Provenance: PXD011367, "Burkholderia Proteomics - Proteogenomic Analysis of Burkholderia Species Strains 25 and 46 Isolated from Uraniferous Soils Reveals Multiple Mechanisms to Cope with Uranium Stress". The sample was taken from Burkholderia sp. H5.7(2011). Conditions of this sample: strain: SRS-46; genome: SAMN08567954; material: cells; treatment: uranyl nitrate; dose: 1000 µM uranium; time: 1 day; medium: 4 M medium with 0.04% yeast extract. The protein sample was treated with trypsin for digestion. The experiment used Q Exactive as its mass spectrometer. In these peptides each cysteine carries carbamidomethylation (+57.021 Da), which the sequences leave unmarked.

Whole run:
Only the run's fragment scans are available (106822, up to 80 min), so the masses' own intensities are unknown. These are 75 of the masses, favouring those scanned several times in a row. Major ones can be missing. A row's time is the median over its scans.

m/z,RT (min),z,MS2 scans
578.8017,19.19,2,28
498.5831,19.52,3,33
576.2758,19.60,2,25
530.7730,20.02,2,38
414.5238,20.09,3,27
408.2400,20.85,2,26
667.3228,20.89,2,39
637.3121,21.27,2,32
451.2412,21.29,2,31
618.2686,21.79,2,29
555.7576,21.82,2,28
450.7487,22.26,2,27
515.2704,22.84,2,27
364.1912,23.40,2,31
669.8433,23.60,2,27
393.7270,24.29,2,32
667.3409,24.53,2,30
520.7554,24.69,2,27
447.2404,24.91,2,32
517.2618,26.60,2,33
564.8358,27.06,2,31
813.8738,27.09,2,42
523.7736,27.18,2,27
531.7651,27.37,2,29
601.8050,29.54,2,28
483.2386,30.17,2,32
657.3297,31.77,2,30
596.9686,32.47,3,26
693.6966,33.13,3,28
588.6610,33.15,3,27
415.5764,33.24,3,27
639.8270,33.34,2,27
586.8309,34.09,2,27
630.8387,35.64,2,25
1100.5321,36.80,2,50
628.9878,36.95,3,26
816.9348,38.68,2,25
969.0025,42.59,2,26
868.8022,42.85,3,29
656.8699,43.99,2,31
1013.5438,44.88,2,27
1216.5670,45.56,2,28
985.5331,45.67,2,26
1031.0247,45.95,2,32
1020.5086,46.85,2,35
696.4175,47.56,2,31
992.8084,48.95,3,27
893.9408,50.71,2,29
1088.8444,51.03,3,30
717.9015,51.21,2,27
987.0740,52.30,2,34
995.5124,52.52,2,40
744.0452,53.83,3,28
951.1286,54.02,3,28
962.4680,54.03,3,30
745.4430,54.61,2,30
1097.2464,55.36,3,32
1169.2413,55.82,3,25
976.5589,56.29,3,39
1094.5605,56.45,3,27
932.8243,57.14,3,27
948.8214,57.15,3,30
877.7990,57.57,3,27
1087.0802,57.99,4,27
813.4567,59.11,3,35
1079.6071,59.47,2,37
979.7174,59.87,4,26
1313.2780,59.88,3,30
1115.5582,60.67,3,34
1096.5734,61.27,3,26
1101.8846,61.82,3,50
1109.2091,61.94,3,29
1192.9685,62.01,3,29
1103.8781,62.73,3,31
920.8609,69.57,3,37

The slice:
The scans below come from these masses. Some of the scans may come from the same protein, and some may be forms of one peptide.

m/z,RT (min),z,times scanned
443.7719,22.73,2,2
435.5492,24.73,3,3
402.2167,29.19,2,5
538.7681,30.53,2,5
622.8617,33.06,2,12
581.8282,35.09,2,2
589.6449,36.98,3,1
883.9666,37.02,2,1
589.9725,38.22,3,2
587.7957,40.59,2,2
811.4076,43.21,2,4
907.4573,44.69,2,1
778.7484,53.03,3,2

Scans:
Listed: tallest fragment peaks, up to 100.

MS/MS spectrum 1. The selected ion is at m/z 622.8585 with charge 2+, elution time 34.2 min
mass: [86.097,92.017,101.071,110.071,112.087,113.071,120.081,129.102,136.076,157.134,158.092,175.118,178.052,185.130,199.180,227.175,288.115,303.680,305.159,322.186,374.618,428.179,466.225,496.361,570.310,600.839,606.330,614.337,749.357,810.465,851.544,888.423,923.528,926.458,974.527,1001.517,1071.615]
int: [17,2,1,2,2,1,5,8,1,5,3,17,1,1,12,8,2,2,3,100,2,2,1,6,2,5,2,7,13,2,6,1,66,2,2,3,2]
Call: IIIRPTNDFR [0.90]
Protein: Glutamate synthase [NADPH] large chain (WL73_08380, A0A107E9S3, Burkholderia ubonensis)
Marked peaks:
mz,ion
86.097,immonium L/I
112.087,immonium R-NH3
120.081,immonium F
158.092,y1-NH3
175.118,y1
199.180,a2
227.175,b2
305.159,y2-NH3
322.186,y2
428.179,internal PTND
496.361,b4
614.337,prec-NH3²⁺
749.357,y6
888.423,y7-NH3
923.528,b8
1001.517,y8-NH3

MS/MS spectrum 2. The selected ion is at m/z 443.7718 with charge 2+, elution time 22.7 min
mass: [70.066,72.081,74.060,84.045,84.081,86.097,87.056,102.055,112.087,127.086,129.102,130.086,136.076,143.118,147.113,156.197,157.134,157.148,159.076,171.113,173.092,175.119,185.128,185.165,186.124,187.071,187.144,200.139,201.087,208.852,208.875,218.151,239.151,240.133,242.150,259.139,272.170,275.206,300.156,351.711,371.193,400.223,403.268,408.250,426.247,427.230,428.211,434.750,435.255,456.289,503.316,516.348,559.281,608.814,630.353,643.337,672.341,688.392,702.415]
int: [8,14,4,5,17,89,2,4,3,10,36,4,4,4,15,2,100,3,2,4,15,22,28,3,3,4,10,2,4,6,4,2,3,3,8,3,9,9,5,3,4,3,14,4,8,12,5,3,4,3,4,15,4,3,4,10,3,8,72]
Call: ALGEIGAKK [0.99]
Protein: Glutamate synthase [NADPH] large chain (WL73_08380, A0A107E9S3, Burkholderia ubonensis)
Marked peaks:
mz,ion
84.045,immonium E-H2O
84.081,immonium K-NH3
86.097,immonium L/I
102.055,immonium E
129.102,y1-H2O
130.086,y1-NH3
143.118,internal LG-CO
147.113,y1
157.134,a2
159.076,internal GE-CO
171.113,internal LG
185.128,b2
187.071,internal GE
200.139,internal AK
242.150,b3
275.206,y2
300.156,internal LGE
351.711,y7²⁺
371.193,b4
403.268,y4
408.250,y8²⁺
435.255,prec-NH3²⁺
516.348,y5
702.415,y7

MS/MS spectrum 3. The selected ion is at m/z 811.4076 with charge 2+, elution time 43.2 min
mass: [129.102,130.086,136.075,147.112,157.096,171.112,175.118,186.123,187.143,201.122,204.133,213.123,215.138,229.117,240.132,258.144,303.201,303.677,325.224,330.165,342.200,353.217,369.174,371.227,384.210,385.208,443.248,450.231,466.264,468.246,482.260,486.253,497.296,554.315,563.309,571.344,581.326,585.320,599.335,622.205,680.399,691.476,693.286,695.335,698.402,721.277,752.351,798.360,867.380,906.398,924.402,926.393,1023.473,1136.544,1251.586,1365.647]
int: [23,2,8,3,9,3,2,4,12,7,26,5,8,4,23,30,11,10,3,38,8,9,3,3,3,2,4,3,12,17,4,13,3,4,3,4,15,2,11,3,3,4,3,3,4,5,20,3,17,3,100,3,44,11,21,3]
Call: GVTLDLVGDGNDYVGK [0.99]
Protein: Glutamate synthase [NADPH] large chain (WL73_08380, A0A107E9S3, Burkholderia ubonensis)
Marked peaks:
mz,ion
129.102,a2
130.086,y1-NH3
136.075,immonium Y
147.112,y1
157.096,b2
186.123,y2-H2O
187.143,internal TL-CO
201.122,internal VT
204.133,y2
215.138,internal TL
229.117,internal LD
240.132,b3-H2O
258.144,b3
303.201,y3
330.165,internal TLD
342.200,internal LDL
353.217,b4-H2O
371.227,b4
385.208,internal DLVG
443.248,internal TLDL
466.264,y4
468.246,b5-H2O
486.253,b5
571.344,a6
581.326,b6-H2O
599.335,b6
680.399,b7-H2O
695.335,y6
698.402,b7
752.351,y7
867.380,y8
906.398,y9-H2O
924.402,y9
1023.473,y10
1136.544,y11
1251.586,y12

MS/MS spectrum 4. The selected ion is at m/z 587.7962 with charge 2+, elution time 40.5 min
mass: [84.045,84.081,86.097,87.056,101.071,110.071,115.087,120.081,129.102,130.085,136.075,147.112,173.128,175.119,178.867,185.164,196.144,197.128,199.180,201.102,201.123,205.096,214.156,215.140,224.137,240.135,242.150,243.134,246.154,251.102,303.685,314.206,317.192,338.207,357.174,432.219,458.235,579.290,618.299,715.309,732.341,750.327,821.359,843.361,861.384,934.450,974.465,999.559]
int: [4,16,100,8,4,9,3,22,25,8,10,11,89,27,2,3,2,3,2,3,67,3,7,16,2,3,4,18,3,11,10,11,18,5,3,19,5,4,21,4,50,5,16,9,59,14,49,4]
Call: SLLENWDAAR [0.99]
Protein: Glutamate synthase [NADPH] large chain (WL73_08380, A0A107E9S3, Burkholderia ubonensis)
Marked peaks:
mz,ion
84.045,immonium E-H2O
86.097,immonium L/I
87.056,immonium N
173.128,a2
175.119,y1
201.123,b2
215.140,internal LE-CO
243.134,internal LE
246.154,y2
314.206,b3
317.192,y3
357.174,internal LEN
432.219,y4
618.299,y5
715.309,y6-NH3
732.341,y6
861.384,y7
974.465,y8

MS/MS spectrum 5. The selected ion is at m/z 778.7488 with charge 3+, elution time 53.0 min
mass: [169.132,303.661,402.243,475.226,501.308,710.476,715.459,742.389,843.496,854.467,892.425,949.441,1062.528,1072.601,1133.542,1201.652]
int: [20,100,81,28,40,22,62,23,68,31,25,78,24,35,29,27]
Call: HAGTPWELGLAETQQTLVLNR [0.90]
Protein: Glutamate synthase [NADPH] large chain (WL73_08380, A0A107E9S3, Burkholderia ubonensis)
Marked peaks:
mz,ion
402.243,y3
475.226,b9²⁺
501.308,y4
843.496,y7
892.425,b8
949.441,b9
1062.528,b10
1072.601,y9
1201.652,y10

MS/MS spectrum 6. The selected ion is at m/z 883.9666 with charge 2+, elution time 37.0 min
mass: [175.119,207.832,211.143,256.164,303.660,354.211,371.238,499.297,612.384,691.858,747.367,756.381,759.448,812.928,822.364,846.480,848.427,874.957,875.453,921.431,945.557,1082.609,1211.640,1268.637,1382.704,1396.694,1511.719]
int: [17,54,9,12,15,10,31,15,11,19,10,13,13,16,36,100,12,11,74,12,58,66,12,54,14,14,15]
Call: AAIENGEHVSFIQPVR [0.99]
Protein: Glutamate synthase [NADPH] large chain (WL73_08380, A0A107E9S3, Burkholderia ubonensis)
Marked peaks:
mz,ion
175.119,y1
256.164,b3
354.211,y3-NH3
371.238,y3
499.297,y4
612.384,y5
691.858,y12²⁺
747.367,b14²⁺
756.381,y13²⁺
759.448,y6
812.928,y14²⁺
822.364,b8
846.480,y7
848.427,y15²⁺
874.957,prec-H2O²⁺
875.453,prec-NH3²⁺
921.431,b9
945.557,y8
1082.609,y9
1211.640,y10
1268.637,b12
1382.704,y12
1396.694,b13

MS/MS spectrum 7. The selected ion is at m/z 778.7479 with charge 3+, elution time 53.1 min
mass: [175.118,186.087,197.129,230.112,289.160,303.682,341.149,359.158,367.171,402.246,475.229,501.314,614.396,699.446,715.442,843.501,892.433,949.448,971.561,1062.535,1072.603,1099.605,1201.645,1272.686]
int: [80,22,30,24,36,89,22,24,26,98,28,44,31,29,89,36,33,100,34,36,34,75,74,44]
Same precursor as scan 5 and at about the same time. Shared peaks include scan 5's b9, b9²⁺, b10, y3, y4, y7, y9 and y10.
Call: HAGTPWELGLAETQQTLVLNR [0.99]
Protein: Glutamate synthase [NADPH] large chain (WL73_08380, A0A107E9S3, Burkholderia ubonensis)
Marked peaks:
mz,ion
175.118,y1
230.112,internal TQ
289.160,y2
367.171,b4
402.246,y3
475.229,b9²⁺
501.314,y4
614.396,y5
715.442,y6
843.501,y7
892.433,b8
949.448,b9
971.561,y8
1062.535,b10
1072.603,y9
1201.645,y10
1272.686,y11

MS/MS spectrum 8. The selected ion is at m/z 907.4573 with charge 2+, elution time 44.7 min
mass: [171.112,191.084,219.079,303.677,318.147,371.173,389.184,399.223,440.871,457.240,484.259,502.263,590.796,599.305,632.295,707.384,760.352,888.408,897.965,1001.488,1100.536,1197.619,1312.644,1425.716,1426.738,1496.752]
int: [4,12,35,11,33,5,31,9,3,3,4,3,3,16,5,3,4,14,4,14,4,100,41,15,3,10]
Call: SMVALDPVLQQAEQER [0.99]
Protein: Glutamate synthase [NADPH] large chain (WL73_08380, A0A107E9S3, Burkholderia ubonensis)
Marked peaks:
mz,ion
171.112,internal VA
191.084,a2
219.079,b2
318.147,b3
371.173,b4-H2O
389.184,b4
399.223,internal VALD
484.259,b5-H2O
502.263,b5
590.796,y10-NH3²⁺
599.305,y10²⁺
632.295,y5
760.352,y6
888.408,y7
1001.488,y8
1197.619,y10
1312.644,y11
1425.716,y12
1496.752,y13

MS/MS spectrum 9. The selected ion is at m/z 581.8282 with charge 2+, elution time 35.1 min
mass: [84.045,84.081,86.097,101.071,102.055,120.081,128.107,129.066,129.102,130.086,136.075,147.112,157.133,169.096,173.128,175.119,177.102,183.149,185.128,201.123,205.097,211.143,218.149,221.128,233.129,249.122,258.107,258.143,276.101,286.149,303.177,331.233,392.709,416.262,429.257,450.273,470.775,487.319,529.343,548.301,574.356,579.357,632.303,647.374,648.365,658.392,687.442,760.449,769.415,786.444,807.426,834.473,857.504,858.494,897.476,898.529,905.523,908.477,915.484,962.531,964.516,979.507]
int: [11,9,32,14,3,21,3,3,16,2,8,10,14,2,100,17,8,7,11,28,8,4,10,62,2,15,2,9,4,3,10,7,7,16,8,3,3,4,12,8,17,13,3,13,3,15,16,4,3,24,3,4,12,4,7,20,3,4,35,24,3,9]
Call: TVGAM(ox)LSGVIAK [0.99]
Protein: Glutamate synthase [NADPH] large chain (WL73_08380, A0A107E9S3, Burkholderia ubonensis)
Marked peaks:
mz,ion
84.081,immonium K-NH3
86.097,immonium L/I
129.102,y1-H2O
130.086,y1-NH3
147.112,y1
173.128,a2
201.123,b2
218.149,y2
258.143,b3
276.101,internal GAM(ox)
331.233,y3
487.319,y5
574.356,y6
687.442,y7
834.473,y8
898.529,y10-CH4SO
962.531,y10
Likely co-fragmented peptide: TFEQEIIQR [z=2] - y1 175.119, b2 249.122, y2 303.177, y3 416.262, y4 529.343, y6 786.444, y7 915.484

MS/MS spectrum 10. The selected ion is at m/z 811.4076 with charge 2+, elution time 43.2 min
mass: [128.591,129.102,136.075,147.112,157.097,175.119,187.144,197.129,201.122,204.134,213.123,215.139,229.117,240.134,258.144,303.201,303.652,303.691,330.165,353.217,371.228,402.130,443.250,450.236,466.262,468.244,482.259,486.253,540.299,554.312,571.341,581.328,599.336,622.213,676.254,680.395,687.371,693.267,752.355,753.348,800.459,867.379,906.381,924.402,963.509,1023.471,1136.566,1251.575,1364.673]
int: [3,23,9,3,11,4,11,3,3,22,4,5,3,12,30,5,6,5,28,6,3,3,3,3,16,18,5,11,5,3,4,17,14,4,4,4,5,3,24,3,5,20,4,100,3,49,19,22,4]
Same precursor as scan 3 and at about the same time. Shared peaks include scan 3's y3, y4, y7, y8, y9, y10, y11 and y12.
Call: GVTLDLVGDGNDYVGK [0.99]
Protein: Glutamate synthase [NADPH] large chain (WL73_08380, A0A107E9S3, Burkholderia ubonensis)
Marked peaks:
mz,ion
129.102,a2
136.075,immonium Y
147.112,y1
157.097,b2
187.144,internal TL-CO
197.129,internal TL-H2O
201.122,internal VT
204.134,y2
215.139,internal TL
229.117,internal LD
240.134,b3-H2O
258.144,b3
303.201,y3
330.165,internal TLD
353.217,b4-H2O
371.228,b4
443.250,internal TLDL
466.262,y4
468.244,b5-H2O
486.253,b5
571.341,a6
581.328,b6-H2O
599.336,b6
680.395,b7-H2O
752.355,y7
867.379,y8
906.381,y9-H2O
924.402,y9
1023.471,y10
1136.566,y11
1251.575,y12
1364.673,y13

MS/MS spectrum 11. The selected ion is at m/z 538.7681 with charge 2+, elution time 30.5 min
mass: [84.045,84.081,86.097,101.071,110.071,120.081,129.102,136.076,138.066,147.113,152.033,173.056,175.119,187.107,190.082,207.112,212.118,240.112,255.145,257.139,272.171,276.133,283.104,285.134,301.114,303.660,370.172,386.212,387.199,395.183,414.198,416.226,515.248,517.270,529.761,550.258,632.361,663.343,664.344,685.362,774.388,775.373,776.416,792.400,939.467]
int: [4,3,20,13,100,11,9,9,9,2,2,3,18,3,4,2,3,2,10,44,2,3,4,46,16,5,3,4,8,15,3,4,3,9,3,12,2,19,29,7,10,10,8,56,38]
Call: HFQFTGSPR [0.99]
Protein: Glutamate synthase [NADPH] large chain (WL73_08380, A0A107E9S3, Burkholderia ubonensis)
Marked peaks:
mz,ion
84.045,immonium Q-NH3
101.071,immonium Q
110.071,immonium H
120.081,immonium F
175.119,y1
255.145,y2-NH3
257.139,a2
272.171,y2
276.133,internal FQ
285.134,b2
395.183,b3-H2O
416.226,y4
517.270,y5
529.761,prec-H2O²⁺
664.344,y6
774.388,y7-H2O
775.373,y7-NH3
792.400,y7
939.467,y8
Likely co-fragmented peptide: DGQIIYPDR [z=2] - b2 173.056, b3 301.114, y3 387.199, b4 414.198, y4 550.258, y5 663.343

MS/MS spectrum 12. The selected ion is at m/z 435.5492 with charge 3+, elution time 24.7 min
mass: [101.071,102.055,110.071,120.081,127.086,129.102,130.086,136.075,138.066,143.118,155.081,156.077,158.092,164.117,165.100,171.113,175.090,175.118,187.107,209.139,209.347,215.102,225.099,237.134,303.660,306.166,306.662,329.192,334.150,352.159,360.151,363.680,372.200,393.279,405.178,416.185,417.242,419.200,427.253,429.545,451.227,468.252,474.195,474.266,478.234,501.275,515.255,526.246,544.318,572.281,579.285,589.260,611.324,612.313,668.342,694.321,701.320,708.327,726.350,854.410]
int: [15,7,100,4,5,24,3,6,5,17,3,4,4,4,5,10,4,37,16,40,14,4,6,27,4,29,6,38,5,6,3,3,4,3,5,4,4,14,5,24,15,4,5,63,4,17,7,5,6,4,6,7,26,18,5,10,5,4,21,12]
Call: HVDVQDHGLER [0.99]
Protein: Glutamate synthase [NADPH] large chain (WL73_08380, A0A107E9S3, Burkholderia ubonensis)
Marked peaks:
mz,ion
101.071,immonium Q
102.055,immonium E
110.071,immonium H
143.118,internal GL-CO
158.092,y1-NH3
171.113,internal GL
175.118,y1
187.107,internal VD-CO
209.139,a2
215.102,internal VD
237.134,b2
306.166,y5²⁺
334.150,b3-H2O
352.159,b3
363.680,y6²⁺
416.185,b7²⁺
417.242,y3
419.200,y7-NH3²⁺
429.545,prec-H2O³⁺
451.227,b4
474.266,y4
526.246,y9-NH3²⁺
579.285,b5
611.324,y5
694.321,b6
726.350,y6
854.410,y7

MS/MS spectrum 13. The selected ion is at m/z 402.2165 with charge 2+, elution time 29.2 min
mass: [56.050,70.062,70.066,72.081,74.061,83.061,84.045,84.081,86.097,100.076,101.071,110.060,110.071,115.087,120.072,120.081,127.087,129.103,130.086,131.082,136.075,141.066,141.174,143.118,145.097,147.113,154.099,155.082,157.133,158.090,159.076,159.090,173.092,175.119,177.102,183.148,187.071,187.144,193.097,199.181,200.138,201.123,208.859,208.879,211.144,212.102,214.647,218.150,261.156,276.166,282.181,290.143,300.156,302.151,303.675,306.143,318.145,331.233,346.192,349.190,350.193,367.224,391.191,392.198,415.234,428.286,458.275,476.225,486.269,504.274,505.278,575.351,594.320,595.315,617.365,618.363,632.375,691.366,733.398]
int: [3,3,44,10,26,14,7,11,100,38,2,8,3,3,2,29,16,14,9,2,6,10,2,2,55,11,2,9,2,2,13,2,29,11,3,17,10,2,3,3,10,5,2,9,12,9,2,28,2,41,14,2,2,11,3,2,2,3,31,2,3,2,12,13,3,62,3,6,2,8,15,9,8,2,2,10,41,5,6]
Call: ADLLDTR [0.90]
Protein: Glutamate synthase [NADPH] large chain (WL73_08380, A0A107E9S3, Burkholderia ubonensis)
Marked peaks:
mz,ion
74.061,immonium T
86.097,immonium L/I
158.090,y1-NH3
159.076,a2
175.119,y1
187.071,b2
276.166,y2
300.156,b3
391.191,y3
486.269,y4-H2O
504.274,y4
617.365,y5
Likely co-fragmented peptide: ATGFPIAK [z=2] - y1 147.113, b2 173.092, y2 218.150, y3 331.233, y4 428.286, y5 575.351, y6 632.375

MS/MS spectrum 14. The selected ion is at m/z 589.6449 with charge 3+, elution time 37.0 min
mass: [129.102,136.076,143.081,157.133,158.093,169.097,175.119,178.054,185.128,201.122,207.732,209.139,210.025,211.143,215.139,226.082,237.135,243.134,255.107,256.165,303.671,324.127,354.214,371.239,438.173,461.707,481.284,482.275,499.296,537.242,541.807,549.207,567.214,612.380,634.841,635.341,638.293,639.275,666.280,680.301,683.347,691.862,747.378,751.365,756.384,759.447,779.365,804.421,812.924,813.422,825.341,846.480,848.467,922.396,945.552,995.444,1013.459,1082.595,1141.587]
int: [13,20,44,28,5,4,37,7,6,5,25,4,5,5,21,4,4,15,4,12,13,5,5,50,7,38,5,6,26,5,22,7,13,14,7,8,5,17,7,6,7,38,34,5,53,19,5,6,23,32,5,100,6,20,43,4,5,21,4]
Same neutral mass as scan 6, at another charge and at about the same time. Recurring here: scan 6's y5, y6, y7, y8, y9, y12²⁺, y13²⁺ and y14²⁺.
Call: AAIENGEHVSFIQPVR [0.99]
Protein: Glutamate synthase [NADPH] large chain (WL73_08380, A0A107E9S3, Burkholderia ubonensis)
Marked peaks:
mz,ion
143.081,b2
157.133,internal AI-CO
158.093,y1-NH3
175.119,y1
185.128,internal AI
209.139,internal HV-CO
215.139,internal IE-CO
237.135,internal HV
243.134,internal IE
256.165,b3
324.127,internal GEH
354.214,y3-NH3
371.239,y3
438.173,internal NGEH
481.284,y4-H2O
482.275,y4-NH3
499.296,y4
541.807,y9²⁺
612.380,y5
634.841,y11²⁺
635.341,y11²⁺ iso1
683.347,y12-NH3²⁺
691.862,y12²⁺
747.378,b14²⁺
756.384,y13²⁺
759.447,y6
812.924,y14²⁺
813.422,y14²⁺ iso1
846.480,y7
945.552,y8
1082.595,y9

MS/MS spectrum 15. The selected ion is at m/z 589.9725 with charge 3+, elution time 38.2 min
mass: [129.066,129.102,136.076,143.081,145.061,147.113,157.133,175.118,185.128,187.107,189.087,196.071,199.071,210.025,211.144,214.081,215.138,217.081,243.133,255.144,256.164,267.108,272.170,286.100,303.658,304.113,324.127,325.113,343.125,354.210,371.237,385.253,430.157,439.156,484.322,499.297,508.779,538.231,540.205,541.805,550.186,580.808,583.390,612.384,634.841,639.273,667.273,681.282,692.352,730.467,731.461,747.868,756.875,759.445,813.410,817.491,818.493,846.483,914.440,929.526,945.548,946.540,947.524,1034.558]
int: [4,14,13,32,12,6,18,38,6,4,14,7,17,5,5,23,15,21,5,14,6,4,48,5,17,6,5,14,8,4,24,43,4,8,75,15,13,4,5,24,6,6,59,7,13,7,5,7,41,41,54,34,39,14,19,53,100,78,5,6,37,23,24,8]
Compared with scan 6, this peptide measures about 0.98 Da heavier. Recurring here: that scan's b3, y1, y3, y4, y5, y6, y7 and y8. Moved by the same mass, divided by the ion's charge: scan 6's b14²⁺ to 747.868, y12²⁺ to 692.352, y13²⁺ to 756.875, y14²⁺ to 813.410.
Call: AAIEN(deam)GEHVSFIQPVR [0.99]
Protein: Glutamate synthase [NADPH] large chain (WL73_08380, A0A107E9S3, Burkholderia ubonensis)
Marked peaks:
mz,ion
143.081,b2
175.118,y1
256.164,b3
324.127,internal GEH
354.210,y3-NH3
371.237,y3
439.156,internal N(deam)GEH
499.297,y4
541.805,y9²⁺
612.384,y5
634.841,y11²⁺
692.352,y12²⁺
747.868,b14²⁺
756.875,y13²⁺
759.445,y6
813.410,y14²⁺
846.483,y7
945.548,y8

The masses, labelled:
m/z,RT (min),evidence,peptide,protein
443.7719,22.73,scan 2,ALGEIGAKK,Glutamate synthase [NADPH] large chain (A0A107E9S3)
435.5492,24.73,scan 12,HVDVQDHGLER,Glutamate synthase [NADPH] large chain (A0A107E9S3)
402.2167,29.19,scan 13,ADLLDTR,Glutamate synthase [NADPH] large chain (A0A107E9S3)
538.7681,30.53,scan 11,HFQFTGSPR,Glutamate synthase [NADPH] large chain (A0A107E9S3)
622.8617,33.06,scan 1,IIIRPTNDFR,Glutamate synthase [NADPH] large chain (A0A107E9S3)
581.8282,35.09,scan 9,TVGAM(ox)LSGVIAK,Glutamate synthase [NADPH] large chain (A0A107E9S3)
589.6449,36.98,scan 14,AAIENGEHVSFIQPVR,Glutamate synthase [NADPH] large chain (A0A107E9S3)
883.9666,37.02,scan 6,AAIENGEHVSFIQPVR,Glutamate synthase [NADPH] large chain (A0A107E9S3)
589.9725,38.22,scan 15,AAIEN(deam)GEHVSFIQPVR,Glutamate synthase [NADPH] large chain (A0A107E9S3)
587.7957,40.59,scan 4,SLLENWDAAR,Glutamate synthase [NADPH] large chain (A0A107E9S3)
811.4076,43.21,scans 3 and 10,GVTLDLVGDGNDYVGK,Glutamate synthase [NADPH] large chain (A0A107E9S3)
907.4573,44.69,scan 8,SMVALDPVLQQAEQER,Glutamate synthase [NADPH] large chain (A0A107E9S3)
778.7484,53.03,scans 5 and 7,HAGTPWELGLAETQQTLVLNR,Glutamate synthase [NADPH] large chain (A0A107E9S3)

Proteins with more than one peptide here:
- Scans 1, 2, 3, 4, 5, 6, 7, 8, 9, 10, 11, 12, 13, 14 and 15: 11 peptides of Glutamate synthase [NADPH] large chain (WL73_08380, A0A107E9S3, Burkholderia ubonensis). These scans cover residues 1108-1128, 1233-1239, 1269-1279, 1291-1306, 1311-1322, 1353-1368, 1375-1384, 1478-1493, 1517-1525, 1528-1537 and 1551-1559 of its 1567 residues.